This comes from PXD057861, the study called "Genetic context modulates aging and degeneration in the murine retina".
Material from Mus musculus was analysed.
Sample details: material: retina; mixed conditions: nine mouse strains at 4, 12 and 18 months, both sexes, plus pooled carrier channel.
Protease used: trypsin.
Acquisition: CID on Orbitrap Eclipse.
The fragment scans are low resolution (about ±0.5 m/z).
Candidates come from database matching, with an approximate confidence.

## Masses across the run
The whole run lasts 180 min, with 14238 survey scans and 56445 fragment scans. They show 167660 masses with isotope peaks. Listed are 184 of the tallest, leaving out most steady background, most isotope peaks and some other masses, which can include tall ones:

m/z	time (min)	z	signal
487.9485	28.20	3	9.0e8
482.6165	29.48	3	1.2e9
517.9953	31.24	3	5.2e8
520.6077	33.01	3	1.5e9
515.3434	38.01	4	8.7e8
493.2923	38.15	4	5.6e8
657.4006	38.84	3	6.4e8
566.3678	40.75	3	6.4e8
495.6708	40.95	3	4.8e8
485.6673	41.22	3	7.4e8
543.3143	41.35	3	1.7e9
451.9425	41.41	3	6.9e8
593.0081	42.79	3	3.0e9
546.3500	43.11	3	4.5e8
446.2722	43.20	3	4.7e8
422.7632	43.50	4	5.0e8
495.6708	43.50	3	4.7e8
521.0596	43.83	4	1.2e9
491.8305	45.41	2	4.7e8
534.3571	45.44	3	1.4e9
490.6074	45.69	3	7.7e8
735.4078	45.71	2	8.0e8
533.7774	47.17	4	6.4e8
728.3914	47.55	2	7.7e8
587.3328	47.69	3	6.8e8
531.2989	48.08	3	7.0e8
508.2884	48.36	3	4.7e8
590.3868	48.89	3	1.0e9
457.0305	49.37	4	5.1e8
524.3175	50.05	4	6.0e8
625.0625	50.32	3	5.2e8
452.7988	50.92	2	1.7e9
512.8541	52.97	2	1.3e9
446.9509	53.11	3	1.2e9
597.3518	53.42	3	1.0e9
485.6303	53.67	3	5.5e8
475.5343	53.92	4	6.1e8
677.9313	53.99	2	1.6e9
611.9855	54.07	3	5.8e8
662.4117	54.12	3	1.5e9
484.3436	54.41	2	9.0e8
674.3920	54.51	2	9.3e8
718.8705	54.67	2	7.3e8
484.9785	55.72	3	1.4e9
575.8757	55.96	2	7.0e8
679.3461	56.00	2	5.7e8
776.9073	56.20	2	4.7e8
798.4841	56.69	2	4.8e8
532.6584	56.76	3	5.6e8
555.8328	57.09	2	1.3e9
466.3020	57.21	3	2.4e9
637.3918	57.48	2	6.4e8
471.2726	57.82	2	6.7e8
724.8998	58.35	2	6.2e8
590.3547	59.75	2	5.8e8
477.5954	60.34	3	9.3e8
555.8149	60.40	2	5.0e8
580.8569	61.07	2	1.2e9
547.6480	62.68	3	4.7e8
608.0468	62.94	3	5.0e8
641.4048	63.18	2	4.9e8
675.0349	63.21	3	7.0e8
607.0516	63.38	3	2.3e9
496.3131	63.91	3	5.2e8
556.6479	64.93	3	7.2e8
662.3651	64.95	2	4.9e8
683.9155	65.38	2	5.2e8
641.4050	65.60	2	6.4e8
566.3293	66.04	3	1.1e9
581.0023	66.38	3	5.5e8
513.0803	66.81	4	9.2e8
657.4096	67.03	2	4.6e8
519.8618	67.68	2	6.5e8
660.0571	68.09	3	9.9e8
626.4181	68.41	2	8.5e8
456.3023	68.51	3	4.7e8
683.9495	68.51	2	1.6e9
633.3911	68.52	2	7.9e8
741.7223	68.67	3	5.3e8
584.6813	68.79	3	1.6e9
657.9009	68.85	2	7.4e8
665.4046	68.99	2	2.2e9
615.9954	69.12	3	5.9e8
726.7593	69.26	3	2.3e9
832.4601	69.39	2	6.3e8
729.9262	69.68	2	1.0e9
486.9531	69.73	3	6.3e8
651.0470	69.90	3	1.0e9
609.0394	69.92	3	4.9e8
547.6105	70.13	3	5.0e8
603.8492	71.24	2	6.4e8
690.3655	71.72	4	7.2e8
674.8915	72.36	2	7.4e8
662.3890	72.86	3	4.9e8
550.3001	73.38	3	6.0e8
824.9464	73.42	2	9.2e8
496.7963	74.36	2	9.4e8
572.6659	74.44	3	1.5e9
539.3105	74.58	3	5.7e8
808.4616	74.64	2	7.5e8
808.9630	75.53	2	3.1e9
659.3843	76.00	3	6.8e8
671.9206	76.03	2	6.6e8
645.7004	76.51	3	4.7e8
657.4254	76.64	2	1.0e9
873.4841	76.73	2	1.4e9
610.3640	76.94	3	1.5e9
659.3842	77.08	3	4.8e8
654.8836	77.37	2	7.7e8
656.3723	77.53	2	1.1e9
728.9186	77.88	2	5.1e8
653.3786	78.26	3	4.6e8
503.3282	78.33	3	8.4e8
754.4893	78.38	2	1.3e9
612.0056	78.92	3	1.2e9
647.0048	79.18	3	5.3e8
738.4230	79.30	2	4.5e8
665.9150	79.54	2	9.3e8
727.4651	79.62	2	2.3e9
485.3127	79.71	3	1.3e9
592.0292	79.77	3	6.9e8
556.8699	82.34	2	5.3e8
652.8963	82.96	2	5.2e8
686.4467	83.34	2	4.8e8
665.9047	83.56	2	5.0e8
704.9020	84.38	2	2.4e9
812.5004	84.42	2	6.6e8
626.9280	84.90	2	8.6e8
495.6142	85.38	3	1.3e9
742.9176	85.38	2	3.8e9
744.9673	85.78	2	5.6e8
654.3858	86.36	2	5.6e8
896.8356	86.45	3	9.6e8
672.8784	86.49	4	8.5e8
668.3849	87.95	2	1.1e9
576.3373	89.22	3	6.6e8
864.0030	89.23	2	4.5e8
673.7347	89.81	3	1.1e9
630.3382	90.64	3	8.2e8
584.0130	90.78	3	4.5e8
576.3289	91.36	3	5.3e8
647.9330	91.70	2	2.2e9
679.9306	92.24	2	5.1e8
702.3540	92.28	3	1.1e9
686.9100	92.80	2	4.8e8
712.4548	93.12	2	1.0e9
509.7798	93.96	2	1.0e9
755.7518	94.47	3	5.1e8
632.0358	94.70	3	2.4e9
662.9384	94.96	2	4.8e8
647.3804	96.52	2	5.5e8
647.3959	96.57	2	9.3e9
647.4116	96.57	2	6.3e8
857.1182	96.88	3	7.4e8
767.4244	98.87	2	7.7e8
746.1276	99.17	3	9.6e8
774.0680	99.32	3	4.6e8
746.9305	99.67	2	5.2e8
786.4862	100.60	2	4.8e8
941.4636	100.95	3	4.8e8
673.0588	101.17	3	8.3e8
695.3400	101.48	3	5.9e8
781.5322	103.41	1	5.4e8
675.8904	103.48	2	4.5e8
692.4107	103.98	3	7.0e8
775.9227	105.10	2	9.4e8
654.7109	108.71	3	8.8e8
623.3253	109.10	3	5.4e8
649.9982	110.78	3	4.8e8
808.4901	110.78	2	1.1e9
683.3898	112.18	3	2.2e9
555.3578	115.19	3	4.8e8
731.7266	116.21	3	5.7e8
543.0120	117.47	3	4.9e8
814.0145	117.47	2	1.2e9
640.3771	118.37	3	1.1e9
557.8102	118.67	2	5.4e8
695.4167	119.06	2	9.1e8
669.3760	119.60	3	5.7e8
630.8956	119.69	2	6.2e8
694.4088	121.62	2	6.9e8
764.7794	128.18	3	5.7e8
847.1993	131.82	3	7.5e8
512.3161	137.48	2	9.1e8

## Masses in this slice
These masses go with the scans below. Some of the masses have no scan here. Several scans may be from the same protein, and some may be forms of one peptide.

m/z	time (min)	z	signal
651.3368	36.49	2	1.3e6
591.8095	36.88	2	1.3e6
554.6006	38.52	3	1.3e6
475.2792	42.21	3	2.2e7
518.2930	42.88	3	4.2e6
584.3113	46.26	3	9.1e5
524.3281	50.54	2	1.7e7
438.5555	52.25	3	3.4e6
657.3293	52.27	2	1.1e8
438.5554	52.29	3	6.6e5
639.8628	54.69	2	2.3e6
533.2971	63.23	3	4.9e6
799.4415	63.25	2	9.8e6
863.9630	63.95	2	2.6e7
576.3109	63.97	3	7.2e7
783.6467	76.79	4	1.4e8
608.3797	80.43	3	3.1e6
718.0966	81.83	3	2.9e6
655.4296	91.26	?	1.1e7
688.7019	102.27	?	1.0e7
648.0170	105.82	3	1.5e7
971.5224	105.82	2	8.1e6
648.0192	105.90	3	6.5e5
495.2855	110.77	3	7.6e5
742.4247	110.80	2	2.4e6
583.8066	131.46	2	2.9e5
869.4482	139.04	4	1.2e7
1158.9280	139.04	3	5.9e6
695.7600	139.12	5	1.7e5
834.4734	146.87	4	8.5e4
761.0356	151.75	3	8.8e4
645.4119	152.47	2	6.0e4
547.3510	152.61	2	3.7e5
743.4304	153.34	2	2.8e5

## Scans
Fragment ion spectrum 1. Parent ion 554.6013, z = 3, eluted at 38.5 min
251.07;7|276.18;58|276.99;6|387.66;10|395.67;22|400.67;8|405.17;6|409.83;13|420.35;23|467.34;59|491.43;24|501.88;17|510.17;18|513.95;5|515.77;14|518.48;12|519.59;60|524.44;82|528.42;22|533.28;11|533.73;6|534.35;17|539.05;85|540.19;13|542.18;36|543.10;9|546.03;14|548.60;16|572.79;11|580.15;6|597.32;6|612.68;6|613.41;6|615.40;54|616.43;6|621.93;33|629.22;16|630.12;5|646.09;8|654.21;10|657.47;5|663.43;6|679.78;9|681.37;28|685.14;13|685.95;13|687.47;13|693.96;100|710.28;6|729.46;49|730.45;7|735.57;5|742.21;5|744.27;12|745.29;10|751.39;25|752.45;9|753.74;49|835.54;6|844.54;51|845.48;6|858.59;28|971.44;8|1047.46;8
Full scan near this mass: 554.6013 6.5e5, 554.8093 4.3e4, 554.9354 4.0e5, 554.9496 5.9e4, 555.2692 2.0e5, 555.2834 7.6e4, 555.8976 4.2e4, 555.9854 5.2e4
Peak annotations:
276.18,y2+ +TR
405.17,y3+ +E
518.48,y4+ +L
615.40,y5+ +P
729.46,y6+ +N
844.54,y7+ +D
491.43,y8++ +H
542.18,y9++ +T
621.93,y10++ +C[+57.0215]
420.35,b1+ +[+304.2071]-D
681.37,b3+ +C[+57.0215]T
409.83,b4++ +H
467.34,b5++ +D
1047.46,b6+ +N
524.44,b6++
572.79,b7++ +P
629.22,b8++ +L
693.96,b9++ +E
744.27,b10++ +T
663.43,b3-H2O+
735.57,b10-H2O++
616.43,y5+ iso1
730.45,y6+ iso1
845.48,y7+ iso1
Peptide matches:
1) [+304.2071]-DC[+57.0215]THDNPLETR, 0.99
Protein: Sodium/potassium-transporting ATPase subunit alpha-3 (Atp1a3, Q6PIC6)

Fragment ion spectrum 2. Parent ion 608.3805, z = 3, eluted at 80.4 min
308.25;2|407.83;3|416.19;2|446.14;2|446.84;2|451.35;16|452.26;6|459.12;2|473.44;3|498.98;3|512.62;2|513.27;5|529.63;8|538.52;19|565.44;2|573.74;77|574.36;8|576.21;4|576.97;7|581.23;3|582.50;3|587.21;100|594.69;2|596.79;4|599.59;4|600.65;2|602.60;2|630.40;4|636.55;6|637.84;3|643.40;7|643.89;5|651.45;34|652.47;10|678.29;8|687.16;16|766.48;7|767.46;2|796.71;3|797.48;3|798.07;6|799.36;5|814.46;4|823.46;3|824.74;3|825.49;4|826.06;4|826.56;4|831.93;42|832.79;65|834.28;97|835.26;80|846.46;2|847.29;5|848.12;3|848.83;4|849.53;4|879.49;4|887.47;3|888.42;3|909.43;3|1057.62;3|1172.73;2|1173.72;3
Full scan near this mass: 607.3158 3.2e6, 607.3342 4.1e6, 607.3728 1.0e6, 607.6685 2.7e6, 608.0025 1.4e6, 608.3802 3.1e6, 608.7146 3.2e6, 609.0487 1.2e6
Peak annotations:
451.35,y1+ +K[+304.2071]
538.52,y2+ +S
651.45,y3+ +L
766.48,y4+ +D
879.49,y5+ +L
574.36,b2+ +[+304.2071]-LR
1057.62,b6+
529.63,b6++
1172.73,b7+ +D
587.21,b7++
643.40,b8++ +L
687.16,b9++ +S
814.46,b4-NH3+
678.29,b9-H2O++ or b9-NH3++
452.26,y1+ iso1
652.47,y3+ iso1
767.46,y4+ iso1
Peptide matches:
1) [+304.2071]-LREQILDLSK[+304.2071], 0.99
Protein: Coiled-coil domain-containing protein 126 (Ccdc126, Q8BIS8) (or a close relative)

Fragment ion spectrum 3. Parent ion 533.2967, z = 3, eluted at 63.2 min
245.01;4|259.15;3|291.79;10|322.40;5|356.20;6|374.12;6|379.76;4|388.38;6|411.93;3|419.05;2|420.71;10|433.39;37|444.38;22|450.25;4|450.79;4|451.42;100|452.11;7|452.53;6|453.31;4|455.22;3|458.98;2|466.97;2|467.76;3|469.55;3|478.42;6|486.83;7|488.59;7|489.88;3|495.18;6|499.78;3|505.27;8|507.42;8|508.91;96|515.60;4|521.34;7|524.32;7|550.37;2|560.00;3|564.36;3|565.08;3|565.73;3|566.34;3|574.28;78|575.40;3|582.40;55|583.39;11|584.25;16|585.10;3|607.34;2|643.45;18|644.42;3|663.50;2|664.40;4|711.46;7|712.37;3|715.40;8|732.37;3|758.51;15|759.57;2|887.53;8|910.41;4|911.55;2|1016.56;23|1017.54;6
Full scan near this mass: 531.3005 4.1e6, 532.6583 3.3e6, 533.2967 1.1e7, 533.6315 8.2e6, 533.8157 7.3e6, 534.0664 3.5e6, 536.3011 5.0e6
Peak annotations:
451.42,y1+ +K[+304.2071]
582.40,y2+ +M
291.79,y2++
711.46,y3+ +E
420.71,y4++ +E
478.42,y5++ +D
643.45,b3+ +[+304.2071]-QPL
758.51,b4+ +D
379.76,b4++
887.53,b5+ +E
444.38,b5++
1016.56,b6+ +E
508.91,b6++
574.28,b7++ +M
564.36,y2-H2O+
433.39,b1+ or y1-H2O+
644.42,b3+ iso1
712.37,y3+ iso1
759.57,b4+ iso1
1017.54,b6+ iso1
Peptide matches:
1) [+304.2071]-QPLDEEMK[+304.2071], 0.99
Protein: Sodium/potassium-transporting ATPase subunit alpha-3 (Atp1a3, Q6PIC6)

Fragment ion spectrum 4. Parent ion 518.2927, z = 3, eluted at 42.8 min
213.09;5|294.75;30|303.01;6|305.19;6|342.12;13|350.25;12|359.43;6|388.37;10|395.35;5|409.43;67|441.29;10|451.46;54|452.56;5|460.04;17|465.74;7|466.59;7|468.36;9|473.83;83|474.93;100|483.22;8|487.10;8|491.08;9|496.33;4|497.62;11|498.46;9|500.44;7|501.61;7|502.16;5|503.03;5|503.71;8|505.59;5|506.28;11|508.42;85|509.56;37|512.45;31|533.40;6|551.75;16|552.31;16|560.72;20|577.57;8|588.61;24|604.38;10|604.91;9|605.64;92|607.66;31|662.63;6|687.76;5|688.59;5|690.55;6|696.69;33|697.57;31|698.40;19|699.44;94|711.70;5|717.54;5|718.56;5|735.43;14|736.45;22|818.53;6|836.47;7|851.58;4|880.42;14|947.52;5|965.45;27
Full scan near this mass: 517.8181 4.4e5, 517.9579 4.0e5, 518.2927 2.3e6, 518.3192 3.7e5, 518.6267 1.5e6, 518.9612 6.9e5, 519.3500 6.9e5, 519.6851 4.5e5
Peak annotations:
451.46,y1+ +K[+304.2071]
588.61,y2+ +H
294.75,y2++
560.72,y7++
533.40,b2+ +[+304.2071]-EV
604.38,b3+ +A
735.43,b4+ +M
836.47,b5+ +T
965.45,b6+ +E
483.22,b6++
947.52,b6-H2O+
512.45,p-H2O+++
452.56,y1+ iso1
Peptide matches:
1) [+304.2071]-EVAMTEHK[+304.2071], 0.99
Protein: Sodium/potassium-transporting ATPase subunit alpha-3 (Atp1a3, Q6PIC6)

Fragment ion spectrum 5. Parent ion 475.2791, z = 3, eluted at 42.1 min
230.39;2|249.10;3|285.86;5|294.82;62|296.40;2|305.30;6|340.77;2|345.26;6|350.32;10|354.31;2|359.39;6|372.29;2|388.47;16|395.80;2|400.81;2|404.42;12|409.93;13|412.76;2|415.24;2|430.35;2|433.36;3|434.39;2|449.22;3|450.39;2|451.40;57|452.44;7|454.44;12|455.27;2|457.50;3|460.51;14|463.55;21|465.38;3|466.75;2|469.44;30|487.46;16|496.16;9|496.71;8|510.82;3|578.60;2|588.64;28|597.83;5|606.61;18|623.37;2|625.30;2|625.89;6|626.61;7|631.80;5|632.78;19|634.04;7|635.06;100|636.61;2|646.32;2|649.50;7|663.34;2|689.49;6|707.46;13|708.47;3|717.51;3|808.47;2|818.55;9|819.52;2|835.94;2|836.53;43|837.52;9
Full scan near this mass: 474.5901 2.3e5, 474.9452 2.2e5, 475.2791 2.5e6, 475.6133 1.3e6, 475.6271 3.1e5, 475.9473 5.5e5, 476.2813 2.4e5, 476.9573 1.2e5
Compared with scan 4, the neutral mass is about 129.04 Da lighter. Recurring here: scan 4's y1+ and y2++. Shifted by that mass: that scan's b2+ to 404.42 (b1+ here), b5+ to 707.46 (b4+ here), b6+ to 836.53 (b5+ here).
Peak annotations:
451.40,y1+ +K[+304.2071]
294.82,y2++ +H
717.51,y3+ +E
359.39,y3++
818.55,y4+ +T
510.82,y6++ +AM
404.42,b1+ +[+304.2071]-V
707.46,b4+ +AMT
354.31,b4++
836.53,b5+ +E
487.46,b6++ +H
433.36,y1-H2O+
689.49,b4-H2O+
409.93,y4++ or b5-H2O++
469.44,p-H2O+++
452.44,y1+ iso1
708.47,b4+ iso1
819.52,y4+ iso1
837.52,b5+ iso1
Peptide matches:
1) [+304.2071]-VAMTEHK[+304.2071], 0.95
Protein: Sodium/potassium-transporting ATPase subunit alpha-3 (Atp1a3, Q6PIC6)

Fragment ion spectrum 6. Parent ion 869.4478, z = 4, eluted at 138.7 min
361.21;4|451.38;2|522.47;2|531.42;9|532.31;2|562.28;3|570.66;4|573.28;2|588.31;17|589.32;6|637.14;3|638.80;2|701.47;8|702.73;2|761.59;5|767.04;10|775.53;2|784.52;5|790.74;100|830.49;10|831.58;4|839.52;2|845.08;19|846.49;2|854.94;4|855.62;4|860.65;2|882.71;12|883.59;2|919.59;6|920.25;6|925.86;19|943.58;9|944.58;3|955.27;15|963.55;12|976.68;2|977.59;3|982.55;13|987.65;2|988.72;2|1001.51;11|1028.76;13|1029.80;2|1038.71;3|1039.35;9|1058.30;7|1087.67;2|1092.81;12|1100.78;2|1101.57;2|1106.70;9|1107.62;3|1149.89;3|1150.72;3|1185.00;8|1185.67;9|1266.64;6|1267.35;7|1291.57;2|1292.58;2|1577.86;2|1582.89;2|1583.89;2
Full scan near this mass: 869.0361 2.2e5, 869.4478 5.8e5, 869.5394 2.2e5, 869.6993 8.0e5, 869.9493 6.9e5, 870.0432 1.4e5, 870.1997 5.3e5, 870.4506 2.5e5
Peak annotations:
361.21,y3+ +GER
531.42,y5+ +GL
588.31,y6+ +G
701.47,y7+ +L
830.49,y8+ +E
943.58,y9+ +L
1106.70,y10+ +Y
562.28,b2+ +[+304.2071]-EQ
854.94,b9++
919.59,b10++ +E
955.27,b11++ +A
1028.76,b12++ +F
1092.81,b13++ +Q
1149.89,b14++ +N
790.74,b15+++ +A
1266.64,b16++ +Y
532.31,y5+ iso1
589.32,y6+ iso1
831.58,y8+ iso1
944.58,y9+ iso1
1107.62,y10+ iso1
Peptide matches:
1) [+304.2071]-EQPLDEEMK[+304.2071]EAFQNAYLELGGLGER, 0.99
Protein: Sodium/potassium-transporting ATPase subunit alpha-3 (Atp1a3, Q6PIC6)

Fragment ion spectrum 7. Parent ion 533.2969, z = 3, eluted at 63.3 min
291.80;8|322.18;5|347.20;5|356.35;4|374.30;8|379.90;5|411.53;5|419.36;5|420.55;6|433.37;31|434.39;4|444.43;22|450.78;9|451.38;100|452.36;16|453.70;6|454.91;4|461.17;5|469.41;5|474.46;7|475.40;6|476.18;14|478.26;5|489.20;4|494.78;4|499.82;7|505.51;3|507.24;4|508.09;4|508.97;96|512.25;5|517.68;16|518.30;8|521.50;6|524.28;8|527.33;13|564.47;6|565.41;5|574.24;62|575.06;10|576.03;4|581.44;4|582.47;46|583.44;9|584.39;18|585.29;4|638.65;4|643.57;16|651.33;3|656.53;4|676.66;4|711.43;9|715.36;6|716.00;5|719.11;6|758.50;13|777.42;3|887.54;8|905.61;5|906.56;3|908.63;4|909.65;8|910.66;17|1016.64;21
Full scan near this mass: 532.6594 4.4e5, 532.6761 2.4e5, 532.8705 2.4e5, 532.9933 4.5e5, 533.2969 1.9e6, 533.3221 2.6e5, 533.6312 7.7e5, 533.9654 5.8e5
Same precursor as scan 3 and at about the same time. The peaks in common include that scan's b5++, b6+, b6++, b7++, y1+, y2+, y2++ and y3+.
Peak annotations:
451.38,y1+ +K[+304.2071]
582.47,y2+ +M
291.80,y2++
711.43,y3+ +E
433.37,b1+ +[+304.2071]-Q
643.57,b3+ +PL
758.50,b4+ +D
379.90,b4++
887.54,b5+ +E
444.43,b5++
1016.64,b6+ +E
508.97,b6++
574.24,b7++ +M
564.47,y2-H2O+
527.33,p-H2O+++
452.36,y1+ iso1
Peptide matches:
1) [+304.2071]-QPLDEEMK[+304.2071], 0.99
Protein: Sodium/potassium-transporting ATPase subunit alpha-3 (Atp1a3, Q6PIC6)

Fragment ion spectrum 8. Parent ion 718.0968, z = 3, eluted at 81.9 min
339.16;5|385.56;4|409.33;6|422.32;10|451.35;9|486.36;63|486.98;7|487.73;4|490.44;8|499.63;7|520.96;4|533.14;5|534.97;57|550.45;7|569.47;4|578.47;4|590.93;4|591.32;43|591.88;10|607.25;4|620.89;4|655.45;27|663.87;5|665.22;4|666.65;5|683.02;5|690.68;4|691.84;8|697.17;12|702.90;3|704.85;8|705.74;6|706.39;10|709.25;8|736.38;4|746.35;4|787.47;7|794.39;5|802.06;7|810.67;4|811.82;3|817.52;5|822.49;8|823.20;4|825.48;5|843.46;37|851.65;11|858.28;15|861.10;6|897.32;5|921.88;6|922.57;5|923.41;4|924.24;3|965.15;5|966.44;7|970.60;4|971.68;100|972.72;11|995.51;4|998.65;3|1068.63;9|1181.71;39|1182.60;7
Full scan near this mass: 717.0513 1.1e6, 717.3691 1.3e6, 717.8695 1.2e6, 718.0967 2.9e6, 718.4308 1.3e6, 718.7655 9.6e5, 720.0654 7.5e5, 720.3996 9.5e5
Peak annotations:
451.35,y1+ +K[+304.2071]
550.45,y2+ +V
817.52,y5+ +PGL
409.33,y5++
971.68,y7+ +PG
486.36,y7++
578.47,y9++ +AL
655.45,y11++ +PG
843.46,b7+
422.32,b7++
1068.63,b10+ +PGA
534.97,b10++
1181.71,b11+ +L
591.32,b11++
802.06,b16++
851.65,b17++ +V
825.48,b7-H2O+
922.57,b8-H2O+
972.72,y7+ iso1
1182.60,b11+ iso1
Peptide matches:
1) [+304.2071]-GGAPGQAPGALPGPGLVK[+304.2071], 0.99
Protein: Dynactin subunit 1 (Dctn1, O08788)

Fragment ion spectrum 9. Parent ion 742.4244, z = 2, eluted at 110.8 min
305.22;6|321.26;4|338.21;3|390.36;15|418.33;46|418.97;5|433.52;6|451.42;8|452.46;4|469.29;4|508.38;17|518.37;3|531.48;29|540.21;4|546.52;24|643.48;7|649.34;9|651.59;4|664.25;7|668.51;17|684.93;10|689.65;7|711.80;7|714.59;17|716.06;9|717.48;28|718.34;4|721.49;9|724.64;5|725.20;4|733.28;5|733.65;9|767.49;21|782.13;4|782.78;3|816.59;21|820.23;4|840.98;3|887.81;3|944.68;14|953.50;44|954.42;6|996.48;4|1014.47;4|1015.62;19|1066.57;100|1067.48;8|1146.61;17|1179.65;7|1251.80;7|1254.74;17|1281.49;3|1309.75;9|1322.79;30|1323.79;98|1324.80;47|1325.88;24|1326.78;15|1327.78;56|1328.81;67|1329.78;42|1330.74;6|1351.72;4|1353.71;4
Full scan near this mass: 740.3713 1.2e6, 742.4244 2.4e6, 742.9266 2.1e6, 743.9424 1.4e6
Peak annotations:
338.21,y2+ +YR
469.29,y3+ +M
540.21,y4+ +A
668.51,y5+ +Q
767.49,y6+ +V
953.50,y7+ +W
1066.57,y8+ +L
418.33,b1+ +[+304.2071]-I
531.48,b2+ +L
717.48,b3+ +W
816.59,b4+ +V
944.68,b5+ +Q
1015.62,b6+ +A
1146.61,b7+ +M
1309.75,b8+ +Y
321.26,y2-NH3+
390.36,a1+
689.65,a3+
733.65,p-H2O++
718.34,b3+ iso1
954.42,y7+ iso1
1067.48,y8+ iso1
Peptide matches:
1) [+304.2071]-ILWVQAMYR, 0.99
Protein: Calcium-dependent secretion activator 1 (Cadps, Q80TJ1) (or a close relative)

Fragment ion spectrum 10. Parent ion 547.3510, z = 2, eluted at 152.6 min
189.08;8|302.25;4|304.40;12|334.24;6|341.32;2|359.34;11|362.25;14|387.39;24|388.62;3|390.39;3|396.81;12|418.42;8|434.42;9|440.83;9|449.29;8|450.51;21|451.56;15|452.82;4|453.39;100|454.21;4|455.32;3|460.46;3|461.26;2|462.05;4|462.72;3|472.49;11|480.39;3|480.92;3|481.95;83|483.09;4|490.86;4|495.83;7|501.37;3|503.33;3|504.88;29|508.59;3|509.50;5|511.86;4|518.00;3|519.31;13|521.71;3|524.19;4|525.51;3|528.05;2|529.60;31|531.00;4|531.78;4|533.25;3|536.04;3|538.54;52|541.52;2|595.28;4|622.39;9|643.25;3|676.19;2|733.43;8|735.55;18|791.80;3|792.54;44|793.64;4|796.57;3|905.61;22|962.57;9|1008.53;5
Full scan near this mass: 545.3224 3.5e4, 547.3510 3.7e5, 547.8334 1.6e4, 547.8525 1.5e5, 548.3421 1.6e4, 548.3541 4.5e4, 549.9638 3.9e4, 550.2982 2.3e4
Peak annotations:
189.08,y2+ +GL
302.25,y3+ +L
359.34,y4+ +G
472.49,y5+ +L
418.42,b1+ +[+304.2071]-I
622.39,b3+ +GF
735.55,b4+ +L
792.54,b5+ +G
905.61,b6+ +L
962.57,b7+ +G
390.39,a1+
538.54,p-H2O++
793.64,b5+ iso1
Peptide matches:
1) [+304.2071]-IGFLGLGL, 0.50
2) [+304.2071]-IGFIGLGL, 0.50
Protein: Cytokine-like nuclear factor N-PAC (Glyr1, Q922P9) (or a close relative)

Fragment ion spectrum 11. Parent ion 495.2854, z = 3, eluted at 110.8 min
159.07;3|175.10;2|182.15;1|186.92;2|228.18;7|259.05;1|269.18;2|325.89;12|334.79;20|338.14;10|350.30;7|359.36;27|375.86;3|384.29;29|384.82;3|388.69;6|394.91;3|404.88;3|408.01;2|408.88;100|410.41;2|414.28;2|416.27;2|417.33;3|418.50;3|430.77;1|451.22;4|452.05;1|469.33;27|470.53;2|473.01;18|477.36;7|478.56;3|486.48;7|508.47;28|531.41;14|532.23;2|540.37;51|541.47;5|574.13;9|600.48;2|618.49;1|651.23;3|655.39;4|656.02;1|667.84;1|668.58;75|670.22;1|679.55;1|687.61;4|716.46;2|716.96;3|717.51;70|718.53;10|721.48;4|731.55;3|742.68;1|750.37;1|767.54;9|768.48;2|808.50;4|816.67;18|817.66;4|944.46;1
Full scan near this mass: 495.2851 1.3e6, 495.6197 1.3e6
The same neutral mass as scan 9, at another charge and at about the same time. Recurring here: scan 9's b2+, b3+, b4+, y2+, y3+, y4+, y5+ and y6+.
Peak annotations:
338.14,y2+ +YR
469.33,y3+ +M
540.37,y4+ +A
668.58,y5+ +Q
334.79,y5++
767.54,y6+ +V
384.29,y6++
477.36,y7++ +W
531.41,b2+ +[+304.2071]-IL
717.51,b3+ +W
359.36,b3++
816.67,b4+ +V
408.88,b4++
473.01,b5++ +Q
508.47,b6++ +A
574.13,b7++ +M
451.22,y3-H2O+
159.07,immonium W
452.05,y3-H2O+ iso1
532.23,b2+ iso1
541.47,y4+ iso1
718.53,b3+ iso1
768.48,y6+ iso1
817.66,b4+ iso1
Peptide matches:
1) [+304.2071]-ILWVQAMYR, 0.99
Protein: Calcium-dependent secretion activator 1 (Cadps, Q80TJ1) (or a close relative)

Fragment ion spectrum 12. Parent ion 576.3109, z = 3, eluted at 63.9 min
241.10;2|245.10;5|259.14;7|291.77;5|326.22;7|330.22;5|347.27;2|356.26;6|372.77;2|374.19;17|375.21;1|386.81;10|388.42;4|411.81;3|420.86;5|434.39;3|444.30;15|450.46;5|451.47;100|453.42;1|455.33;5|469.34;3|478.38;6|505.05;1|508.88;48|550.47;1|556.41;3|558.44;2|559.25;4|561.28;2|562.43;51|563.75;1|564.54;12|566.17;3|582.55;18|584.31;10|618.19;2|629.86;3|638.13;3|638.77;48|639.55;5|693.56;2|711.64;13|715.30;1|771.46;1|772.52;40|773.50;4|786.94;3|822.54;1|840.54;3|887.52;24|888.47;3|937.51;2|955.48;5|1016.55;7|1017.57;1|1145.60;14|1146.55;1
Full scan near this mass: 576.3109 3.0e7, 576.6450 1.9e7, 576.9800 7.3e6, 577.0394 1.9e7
Compared with scan 7, this peptide measures about 129.04 Da heavier. Recurring here: that scan's y1+, y2+, y2++ and y3+. Shifted by that mass, divided by the ion's charge: that scan's b1+ to 562.43 (b2+ here), b3+ to 772.52 (b4+ here), b4+ to 887.52 (b5+ here), b4++ to 444.30 (b5++ here), b5+ to 1016.55 (b6+ here).
Peak annotations:
451.47,y1+ +K[+304.2071]
582.55,y2+ +M
291.77,y2++
711.64,y3+ +E
356.26,y3++
840.54,y4+ +E
420.86,y4++
955.48,y5+ +D
478.38,y5++
562.43,b2+ +[+304.2071]-EQ
772.52,b4+ +PL
386.81,b4++
887.52,b5+ +D
444.30,b5++
1016.55,b6+ +E
508.88,b6++
1145.60,b7+ +E
638.77,b8++ +M
693.56,y3-H2O+
411.81,y4-H2O++
469.34,y5-H2O++
564.54,b7-H2O++
629.86,b8-H2O++
773.50,b4+ iso1
888.47,b5+ iso1
1017.57,b6+ iso1
1146.55,b7+ iso1
Peptide matches:
1) [+304.2071]-EQPLDEEMK[+304.2071], 0.99
Protein: Sodium/potassium-transporting ATPase subunit alpha-3 (Atp1a3, Q6PIC6)

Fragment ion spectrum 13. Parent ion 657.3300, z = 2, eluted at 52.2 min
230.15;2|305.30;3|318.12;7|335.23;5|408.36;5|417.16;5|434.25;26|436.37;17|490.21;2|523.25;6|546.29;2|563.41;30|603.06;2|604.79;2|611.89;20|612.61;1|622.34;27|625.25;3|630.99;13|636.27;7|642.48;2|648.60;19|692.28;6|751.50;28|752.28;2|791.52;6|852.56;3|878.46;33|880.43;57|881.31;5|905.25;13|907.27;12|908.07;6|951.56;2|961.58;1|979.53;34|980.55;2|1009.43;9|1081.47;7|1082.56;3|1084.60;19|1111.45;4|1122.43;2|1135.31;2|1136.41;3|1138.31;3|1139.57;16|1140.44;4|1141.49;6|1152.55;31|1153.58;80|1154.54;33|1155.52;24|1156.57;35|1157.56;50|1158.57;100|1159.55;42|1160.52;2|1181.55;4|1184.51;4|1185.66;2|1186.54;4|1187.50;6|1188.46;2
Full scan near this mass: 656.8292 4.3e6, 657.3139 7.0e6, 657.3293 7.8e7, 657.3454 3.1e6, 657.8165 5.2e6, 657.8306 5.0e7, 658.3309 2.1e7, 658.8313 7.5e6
Peak annotations:
335.23,y2+ +C[+57.0215]R
434.25,y3+ +V
563.41,y4+ +E
692.28,y5+ +E
791.52,y6+ +V
878.46,y7+ +S
436.37,b1+ +[+304.2071]-M
523.25,b2+ +S
622.34,b3+ +V
751.50,b4+ +E
880.43,b5+ +E
979.53,b6+ +V
1139.57,b7+ +C[+57.0215]
318.12,y2-NH3+
417.16,y3-NH3+
546.29,y4-NH3+
961.58,b6-H2O+
408.36,a1+
852.56,a5+
648.60,p-H2O++
881.31,b5+ iso1
980.55,b6+ iso1
1140.44,b7+ iso1
Peptide matches:
1) [+304.2071]-MSVEEVC[+57.0215]R, 0.99
Protein: Sodium/potassium-transporting ATPase subunit alpha-3 (Atp1a3, Q6PIC6)

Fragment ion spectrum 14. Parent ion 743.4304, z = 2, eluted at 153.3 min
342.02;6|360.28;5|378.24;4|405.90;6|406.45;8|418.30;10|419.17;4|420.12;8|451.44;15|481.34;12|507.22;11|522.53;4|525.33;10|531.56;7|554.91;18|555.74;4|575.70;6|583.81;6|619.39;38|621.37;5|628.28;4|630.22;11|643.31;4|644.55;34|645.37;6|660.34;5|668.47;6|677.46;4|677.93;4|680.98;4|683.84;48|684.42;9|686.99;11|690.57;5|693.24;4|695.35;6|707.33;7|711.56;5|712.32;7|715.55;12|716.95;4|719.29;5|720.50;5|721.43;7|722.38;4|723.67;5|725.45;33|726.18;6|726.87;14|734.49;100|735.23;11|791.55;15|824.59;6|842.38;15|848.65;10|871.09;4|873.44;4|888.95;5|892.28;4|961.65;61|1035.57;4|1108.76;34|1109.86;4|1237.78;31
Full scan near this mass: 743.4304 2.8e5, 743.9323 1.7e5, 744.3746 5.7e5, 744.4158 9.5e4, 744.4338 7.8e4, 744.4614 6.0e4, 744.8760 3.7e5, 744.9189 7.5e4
Peak annotations:
378.24,y3+ +EET
525.33,y4+ +F
695.35,y6+ +GL
842.38,y7+ +F
418.30,b1+ +[+304.2071]-I
644.55,b3+ +LI
791.55,b4+ +F
848.65,b5+ +G
961.65,b6+ +L
1108.76,b7+ +F
1237.78,b8+ +E
507.22,y4-H2O+
734.49,p-H2O++
735.23,p-NH3++
645.37,b3+ iso1
1109.86,b7+ iso1
Peptide matches:
1) [+304.2071]-ILIFGLFEET, 0.99
Protein: Sodium/potassium-transporting ATPase subunit alpha-3 (Atp1a3, Q6PIC6) (or a close relative)

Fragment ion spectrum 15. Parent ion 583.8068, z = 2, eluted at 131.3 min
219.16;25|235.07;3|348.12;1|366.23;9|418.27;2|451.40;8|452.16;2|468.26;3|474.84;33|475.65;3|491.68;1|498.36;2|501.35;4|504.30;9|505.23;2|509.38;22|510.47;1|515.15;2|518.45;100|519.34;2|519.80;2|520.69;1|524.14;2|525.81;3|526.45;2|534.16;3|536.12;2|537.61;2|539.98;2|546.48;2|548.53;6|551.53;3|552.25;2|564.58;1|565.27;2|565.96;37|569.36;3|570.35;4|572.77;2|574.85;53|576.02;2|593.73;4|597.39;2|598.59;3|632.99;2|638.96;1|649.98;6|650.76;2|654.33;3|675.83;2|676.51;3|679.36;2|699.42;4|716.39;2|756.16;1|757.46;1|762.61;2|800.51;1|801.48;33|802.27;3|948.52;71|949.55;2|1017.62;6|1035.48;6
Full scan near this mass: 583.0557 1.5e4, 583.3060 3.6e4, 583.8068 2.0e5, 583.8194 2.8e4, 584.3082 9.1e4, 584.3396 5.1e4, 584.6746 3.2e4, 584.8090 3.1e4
Peak annotations:
219.16,y2+ +SL
366.23,y3+ +F
570.35,y5+ +GF
699.42,y6+ +E
468.26,b1+ +[+304.2071]-Y
654.33,b3+ +EG
801.48,b4+ +F
948.52,b5+ +F
1035.48,b6+ +S
1017.62,b6-H2O+
569.36,a2+
574.85,p-H2O++
949.55,b5+ iso1
Peptide matches:
1) [+304.2071]-YEGFFSL, 0.99
Protein: Mitochondrial 2-oxoglutarate/malate carrier protein (Slc25a11, Q9CR62)

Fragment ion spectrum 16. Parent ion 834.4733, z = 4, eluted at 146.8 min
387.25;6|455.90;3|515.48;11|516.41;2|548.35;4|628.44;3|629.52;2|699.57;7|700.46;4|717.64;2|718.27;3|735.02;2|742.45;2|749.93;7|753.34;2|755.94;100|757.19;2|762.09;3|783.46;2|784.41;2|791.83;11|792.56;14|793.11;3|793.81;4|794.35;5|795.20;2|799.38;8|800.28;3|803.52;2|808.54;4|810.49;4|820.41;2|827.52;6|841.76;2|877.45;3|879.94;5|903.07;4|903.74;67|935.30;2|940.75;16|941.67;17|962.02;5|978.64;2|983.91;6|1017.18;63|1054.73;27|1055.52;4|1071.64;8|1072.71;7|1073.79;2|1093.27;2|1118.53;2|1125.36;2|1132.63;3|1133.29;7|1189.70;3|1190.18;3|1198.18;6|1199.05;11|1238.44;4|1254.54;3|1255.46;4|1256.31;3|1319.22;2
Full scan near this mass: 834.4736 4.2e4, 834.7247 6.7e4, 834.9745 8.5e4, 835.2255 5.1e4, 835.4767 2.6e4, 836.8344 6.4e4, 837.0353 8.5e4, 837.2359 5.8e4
Peak annotations:
387.25,y3+ +VLR
515.48,y4+ +Q
628.44,y5+ +I
699.57,y6+ +A
827.52,y7+ +Q
940.75,y8+ +I
1071.64,y9+ +M
791.83,b9++
1132.63,b15++
1198.18,b16++ +M
810.49,y7-NH3+
1054.73,y9-NH3+
516.41,y4+ iso1
1072.71,y9+ iso1
Peptide matches:
1) [+304.2071]-AEK[+304.2071]PLFSSNPELDNLMIQAIQVLR, 0.90
Protein: Homeobox protein Meis1 (Meis1, Q60954) (or a close relative)

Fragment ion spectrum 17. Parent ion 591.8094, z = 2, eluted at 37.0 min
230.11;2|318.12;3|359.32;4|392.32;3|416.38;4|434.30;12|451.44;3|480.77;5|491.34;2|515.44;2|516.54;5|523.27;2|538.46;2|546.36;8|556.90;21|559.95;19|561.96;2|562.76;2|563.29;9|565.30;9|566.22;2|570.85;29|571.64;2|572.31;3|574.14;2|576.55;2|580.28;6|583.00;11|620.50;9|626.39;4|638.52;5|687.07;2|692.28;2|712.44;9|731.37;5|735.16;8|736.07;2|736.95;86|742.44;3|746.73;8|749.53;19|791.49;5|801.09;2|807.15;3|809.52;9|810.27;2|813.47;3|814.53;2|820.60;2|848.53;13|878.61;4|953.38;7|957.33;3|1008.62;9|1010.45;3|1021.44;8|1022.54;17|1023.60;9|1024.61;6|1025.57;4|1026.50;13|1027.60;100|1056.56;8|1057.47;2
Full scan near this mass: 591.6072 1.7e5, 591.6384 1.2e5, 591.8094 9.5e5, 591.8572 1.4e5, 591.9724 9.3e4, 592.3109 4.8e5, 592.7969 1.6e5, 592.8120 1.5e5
Against scan 13, this peptide measures about 131.04 Da lighter. The peaks in common include scan 13's y3+, y4+ and y6+. Shifted by that mass: scan 13's b2+ to 392.32 (b1+ here), b3+ to 491.34 (b2+ here), b4+ to 620.50 (b3+ here), b5+ to 749.53 (b4+ here), b6+ to 848.53 (b5+ here).
Peak annotations:
434.30,y3+ +VC[+57.0215]R
563.29,y4+ +E
791.49,y6+ +VE
392.32,b1+ +[+304.2071]-S
491.34,b2+ +V
620.50,b3+ +E
749.53,b4+ +E
848.53,b5+ +V
1008.62,b6+ +C[+57.0215]
318.12,y2-NH3+
416.38,y3-H2O+
546.36,y4-NH3+
583.00,p-H2O++
Peptide matches:
1) [+304.2071]-SVEEVC[+57.0215]R, 0.90
Protein: Sodium/potassium-transporting ATPase subunit alpha-3 (Atp1a3, Q6PIC6)

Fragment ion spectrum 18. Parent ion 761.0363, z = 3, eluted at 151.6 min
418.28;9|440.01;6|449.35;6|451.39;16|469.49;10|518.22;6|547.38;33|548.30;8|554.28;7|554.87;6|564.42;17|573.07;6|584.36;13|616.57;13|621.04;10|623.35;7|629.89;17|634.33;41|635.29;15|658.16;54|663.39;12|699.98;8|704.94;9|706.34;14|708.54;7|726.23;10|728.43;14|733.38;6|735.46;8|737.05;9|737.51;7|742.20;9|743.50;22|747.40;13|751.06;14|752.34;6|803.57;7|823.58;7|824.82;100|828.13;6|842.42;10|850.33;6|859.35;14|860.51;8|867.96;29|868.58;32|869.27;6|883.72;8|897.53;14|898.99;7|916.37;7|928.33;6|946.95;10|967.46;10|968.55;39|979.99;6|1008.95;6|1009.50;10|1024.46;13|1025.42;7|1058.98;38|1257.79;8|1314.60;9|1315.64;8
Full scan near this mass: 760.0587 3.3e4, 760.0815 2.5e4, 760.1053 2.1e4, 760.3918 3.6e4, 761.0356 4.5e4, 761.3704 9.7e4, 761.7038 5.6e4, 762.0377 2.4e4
Peak annotations:
547.38,y5+
634.33,y6+ +S
967.46,y8+ +WF
1024.46,y9+ +G
418.28,b1+ +[+304.2071]-L
897.53,b5+
1257.79,b8+ +SC[+57.0215]L
1314.60,b9+ +G
658.16,b9++
751.06,b10++ +W
824.82,b11++ +F
867.96,b12++ +S
916.37,b13++ +P
1008.95,b15++ +GQ
1058.98,b16++ +V
548.30,y5+ iso1
635.29,y6+ iso1
1025.42,y9+ iso1
1315.64,b9+ iso1
Peptide matches:
1) [+304.2071]-LNDSYSC[+57.0215]LGWFSPGQVF, 0.90
Protein: Calcium-dependent secretion activator 1 (Cadps, Q80TJ1) (or a close relative)

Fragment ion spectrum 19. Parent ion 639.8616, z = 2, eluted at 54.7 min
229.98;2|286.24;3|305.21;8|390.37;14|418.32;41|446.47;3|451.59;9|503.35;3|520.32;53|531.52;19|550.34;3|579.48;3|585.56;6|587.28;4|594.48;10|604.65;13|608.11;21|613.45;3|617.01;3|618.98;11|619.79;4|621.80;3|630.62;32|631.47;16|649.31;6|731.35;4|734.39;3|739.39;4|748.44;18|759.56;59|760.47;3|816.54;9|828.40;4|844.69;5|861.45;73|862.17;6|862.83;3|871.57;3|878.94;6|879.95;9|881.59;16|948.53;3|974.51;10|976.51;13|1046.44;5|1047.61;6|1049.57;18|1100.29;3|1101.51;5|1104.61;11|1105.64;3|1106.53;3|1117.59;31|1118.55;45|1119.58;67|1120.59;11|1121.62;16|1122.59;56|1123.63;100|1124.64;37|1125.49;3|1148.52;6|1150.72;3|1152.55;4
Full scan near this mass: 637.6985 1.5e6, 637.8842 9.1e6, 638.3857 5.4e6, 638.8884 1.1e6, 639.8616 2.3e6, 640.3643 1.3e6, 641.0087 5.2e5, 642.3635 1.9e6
Peak annotations:
520.32,y4+
649.31,y5+ +E
748.44,y6+ +V
861.45,y7+ +I
418.32,b1+ +[+304.2071]-I
531.52,b2+ +I
759.56,b4+ +VE
816.54,b5+ +G
976.51,b6+ +C[+57.0215]
1104.61,b7+ +Q
286.24,y2-NH3+
731.35,y6-NH3+
613.45,b3-NH3+
390.37,a1+
760.47,b4+ iso1
1105.64,b7+ iso1
Peptide matches:
1) [+304.2071]-IIVEGC[+57.0215]QR, 0.99
Protein: Sodium/potassium-transporting ATPase subunit alpha-3 (Atp1a3, Q6PIC6) (or a close relative)

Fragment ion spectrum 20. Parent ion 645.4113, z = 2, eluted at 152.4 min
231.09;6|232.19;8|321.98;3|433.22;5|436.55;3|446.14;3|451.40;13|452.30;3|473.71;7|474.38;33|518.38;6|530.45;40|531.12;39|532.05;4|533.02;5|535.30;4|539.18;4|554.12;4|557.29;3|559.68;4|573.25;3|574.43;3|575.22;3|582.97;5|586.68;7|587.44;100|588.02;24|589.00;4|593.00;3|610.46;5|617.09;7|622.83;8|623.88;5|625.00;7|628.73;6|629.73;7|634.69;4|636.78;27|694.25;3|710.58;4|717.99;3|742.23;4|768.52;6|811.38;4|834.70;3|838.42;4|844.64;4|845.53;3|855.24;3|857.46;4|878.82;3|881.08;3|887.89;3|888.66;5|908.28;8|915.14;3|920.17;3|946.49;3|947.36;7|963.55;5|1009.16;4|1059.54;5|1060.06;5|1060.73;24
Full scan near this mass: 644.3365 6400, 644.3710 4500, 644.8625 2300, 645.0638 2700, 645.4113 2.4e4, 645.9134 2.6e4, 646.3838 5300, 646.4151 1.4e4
Peak annotations: nothing assigned
Peptide matches: no peptide assigned

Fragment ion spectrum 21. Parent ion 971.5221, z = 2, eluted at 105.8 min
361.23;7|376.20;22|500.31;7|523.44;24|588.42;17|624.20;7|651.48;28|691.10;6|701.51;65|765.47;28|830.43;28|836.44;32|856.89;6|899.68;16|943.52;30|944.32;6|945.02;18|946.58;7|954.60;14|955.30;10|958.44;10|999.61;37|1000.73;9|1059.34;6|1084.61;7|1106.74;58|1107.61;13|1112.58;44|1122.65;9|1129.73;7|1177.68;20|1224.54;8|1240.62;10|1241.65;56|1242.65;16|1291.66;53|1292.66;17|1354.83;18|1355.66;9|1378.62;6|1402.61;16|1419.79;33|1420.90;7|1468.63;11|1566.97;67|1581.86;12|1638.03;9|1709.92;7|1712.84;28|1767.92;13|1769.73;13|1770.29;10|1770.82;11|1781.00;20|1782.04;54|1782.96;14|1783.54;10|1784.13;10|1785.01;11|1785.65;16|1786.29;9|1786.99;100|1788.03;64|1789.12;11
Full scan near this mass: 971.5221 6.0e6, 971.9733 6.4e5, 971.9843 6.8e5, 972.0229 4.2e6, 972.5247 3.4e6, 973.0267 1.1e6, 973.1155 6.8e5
Relative to scan 6, the neutral mass is about 1532.73 Da lighter. Shared peaks include that scan's y3+, y6+, y7+, y8+, y9+ and y10+.
Peak annotations:
361.23,y3+ +GER
588.42,y6+ +GGL
701.51,y7+ +L
830.43,y8+ +E
943.52,y9+ +L
1106.74,y10+ +Y
1177.68,y11+ +A
1291.66,y12+ +N
1419.79,y13+ +Q
1566.97,y14+ +F
376.20,b1+ +[+304.2071]-A
523.44,b2+ +F
651.48,b3+ +Q
765.47,b4+ +N
836.44,b5+ +A
999.61,b6+ +Y
1112.58,b7+ +L
1241.65,b8+ +E
1354.83,b9+ +L
1468.63,b11+ +GG
1581.86,b12+ +L
1767.92,b14+ +GE
1224.54,b8-NH3+
1084.61,a7+
944.32,y9+ iso1
1000.73,b6+ iso1
1107.61,y10+ iso1
1242.65,b8+ iso1
1292.66,y12+ iso1
1355.66,b9+ iso1
1420.90,y13+ iso1
Peptide matches:
1) [+304.2071]-AFQNAYLELGGLGER, 0.99
Protein: Sodium/potassium-transporting ATPase subunit alpha-3 (Atp1a3, Q6PIC6) (or a close relative)

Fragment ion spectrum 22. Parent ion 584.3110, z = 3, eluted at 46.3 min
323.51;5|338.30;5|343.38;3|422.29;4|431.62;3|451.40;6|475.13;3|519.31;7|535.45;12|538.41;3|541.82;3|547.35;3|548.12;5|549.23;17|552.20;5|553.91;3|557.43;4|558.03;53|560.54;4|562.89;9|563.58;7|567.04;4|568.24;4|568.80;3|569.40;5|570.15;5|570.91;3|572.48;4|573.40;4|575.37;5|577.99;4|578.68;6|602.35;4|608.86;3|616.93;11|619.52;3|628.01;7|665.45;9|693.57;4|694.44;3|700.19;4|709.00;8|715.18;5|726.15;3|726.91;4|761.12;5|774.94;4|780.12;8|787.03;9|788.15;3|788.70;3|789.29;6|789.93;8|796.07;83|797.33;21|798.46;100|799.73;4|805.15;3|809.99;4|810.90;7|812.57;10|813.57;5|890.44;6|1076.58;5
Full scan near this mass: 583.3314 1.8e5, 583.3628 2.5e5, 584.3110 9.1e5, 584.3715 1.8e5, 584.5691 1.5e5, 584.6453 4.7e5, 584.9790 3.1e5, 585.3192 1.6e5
Peak annotations:
535.45,y4+
890.44,y7+ +NQI
1076.58,y9+ +GE
616.93,y10++ +R
519.31,b2+ +[+304.2071]-VD
709.00,b10++
665.45,b9++ or y11-H2O++
Peptide matches:
1) [+304.2071]-VDRGENQILSC[+57.0215]R, 0.90
Protein: Urea transporter 1 (Slc14a1, Q8VHL0)

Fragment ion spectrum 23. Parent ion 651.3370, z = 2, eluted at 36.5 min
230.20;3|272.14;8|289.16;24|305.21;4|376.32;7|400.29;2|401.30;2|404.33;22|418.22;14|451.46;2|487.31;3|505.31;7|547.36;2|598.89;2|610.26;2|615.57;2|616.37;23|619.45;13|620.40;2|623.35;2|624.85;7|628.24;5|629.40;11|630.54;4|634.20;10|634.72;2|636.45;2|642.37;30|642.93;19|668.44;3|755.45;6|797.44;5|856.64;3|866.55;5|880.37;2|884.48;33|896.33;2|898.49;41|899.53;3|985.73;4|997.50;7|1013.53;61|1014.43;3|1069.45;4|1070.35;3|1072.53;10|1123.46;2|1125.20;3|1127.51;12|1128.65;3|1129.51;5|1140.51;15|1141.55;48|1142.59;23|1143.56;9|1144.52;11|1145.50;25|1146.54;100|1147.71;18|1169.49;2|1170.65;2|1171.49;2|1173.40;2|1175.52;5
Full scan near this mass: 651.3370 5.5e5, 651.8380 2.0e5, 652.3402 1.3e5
Peak annotations:
289.16,y2+ +NR
418.22,y3+ +E
634.20,y5+ +SE
797.44,y6+ +Y
898.49,y7+ +T
404.33,b1+ +[+304.2071]-V
505.31,b2+ +T
668.44,b3+ +Y
755.45,b4+ +S
884.48,b5+ +E
1013.53,b6+ +E
1127.51,b7+ +N
272.14,y2-NH3+
616.37,y5-H2O+
880.37,y7-H2O+
487.31,b2-H2O+
866.55,b5-H2O+
376.32,a1+
642.37,p-H2O++
899.53,y7+ iso1
1014.43,b6+ iso1
1128.65,b7+ iso1
Peptide matches:
1) [+304.2071]-VTYSEENR, 0.99
Protein: Urea transporter 1 (Slc14a1, Q8VHL0)

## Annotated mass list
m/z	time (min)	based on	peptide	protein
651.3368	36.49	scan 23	[+304.2071]-VTYSEENR	Slc14a1
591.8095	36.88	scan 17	[+304.2071]-SVEEVC[+57.0215]R	Atp1a3
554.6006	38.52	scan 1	[+304.2071]-DC[+57.0215]THDNPLETR	Atp1a3
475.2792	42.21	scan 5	[+304.2071]-VAMTEHK[+304.2071]	Atp1a3
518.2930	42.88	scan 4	[+304.2071]-EVAMTEHK[+304.2071]	Atp1a3
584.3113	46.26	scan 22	[+304.2071]-VDRGENQILSC[+57.0215]R	Slc14a1
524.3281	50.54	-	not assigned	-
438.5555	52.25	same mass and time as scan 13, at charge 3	[+304.2071]-MSVEEVC[+57.0215]R	Atp1a3
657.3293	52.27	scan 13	[+304.2071]-MSVEEVC[+57.0215]R	Atp1a3
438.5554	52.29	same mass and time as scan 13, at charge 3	[+304.2071]-MSVEEVC[+57.0215]R	Atp1a3
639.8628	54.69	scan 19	[+304.2071]-IIVEGC[+57.0215]QR	Atp1a3 (or a close relative)
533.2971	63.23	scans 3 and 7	[+304.2071]-QPLDEEMK[+304.2071]	Atp1a3
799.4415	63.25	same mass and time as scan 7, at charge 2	[+304.2071]-QPLDEEMK[+304.2071]	Atp1a3
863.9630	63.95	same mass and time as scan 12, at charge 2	[+304.2071]-EQPLDEEMK[+304.2071]	Atp1a3
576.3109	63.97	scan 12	[+304.2071]-EQPLDEEMK[+304.2071]	Atp1a3
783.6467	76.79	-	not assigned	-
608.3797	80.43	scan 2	[+304.2071]-LREQILDLSK[+304.2071]	Ccdc126 (or a close relative)
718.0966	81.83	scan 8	[+304.2071]-GGAPGQAPGALPGPGLVK[+304.2071]	Dctn1
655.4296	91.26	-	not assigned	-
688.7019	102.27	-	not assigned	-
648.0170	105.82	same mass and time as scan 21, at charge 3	[+304.2071]-AFQNAYLELGGLGER	Atp1a3 (or a close relative)
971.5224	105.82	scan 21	[+304.2071]-AFQNAYLELGGLGER	Atp1a3 (or a close relative)
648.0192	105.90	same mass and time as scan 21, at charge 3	[+304.2071]-AFQNAYLELGGLGER	Atp1a3 (or a close relative)
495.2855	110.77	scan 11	[+304.2071]-ILWVQAMYR	Cadps (or a close relative)
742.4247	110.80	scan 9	[+304.2071]-ILWVQAMYR	Cadps (or a close relative)
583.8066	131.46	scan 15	[+304.2071]-YEGFFSL	Slc25a11
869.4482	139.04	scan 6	[+304.2071]-EQPLDEEMK[+304.2071]EAFQNAYLELGGLGER	Atp1a3
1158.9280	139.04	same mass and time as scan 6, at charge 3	[+304.2071]-EQPLDEEMK[+304.2071]EAFQNAYLELGGLGER	Atp1a3
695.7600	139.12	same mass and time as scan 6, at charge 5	[+304.2071]-EQPLDEEMK[+304.2071]EAFQNAYLELGGLGER	Atp1a3
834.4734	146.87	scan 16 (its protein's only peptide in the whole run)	[+304.2071]-AEK[+304.2071]PLFSSNPELDNLMIQAIQVLR	Meis1 (or a close relative) (rests on one peptide)
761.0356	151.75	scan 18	[+304.2071]-LNDSYSC[+57.0215]LGWFSPGQVF	Cadps (or a close relative)
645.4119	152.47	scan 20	not assigned	-
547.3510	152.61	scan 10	[+304.2071]-IGFLGLGL (I or L uncertain)	Glyr1 (or a close relative)
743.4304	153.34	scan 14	[+304.2071]-ILIFGLFEET	Atp1a3 (or a close relative)

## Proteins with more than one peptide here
- Scans 1, 3, 4, 5, 6, 7, 12, 13, 14, 17, 19 and 21: 11 peptides of Sodium/potassium-transporting ATPase subunit alpha-3 (Atp1a3, Q6PIC6). These scans cover residues 28-43, 220-230, 517-541, 690-697 and 943-952 of its 1013 residues. 3 of the peptides could also come from a close relative.
- Scans 9, 11 and 18: 2 peptides of Calcium-dependent secretion activator 1 (Cadps, Q80TJ1). These scans cover residues 611-619 and 696-712 of its 1355 residues. Each could also come from a close relative.
- Scans 22 and 23: 2 peptides of Urea transporter 1 (Slc14a1, Q8VHL0). These scans cover residues 10-21 and 362-369 of its 384 residues.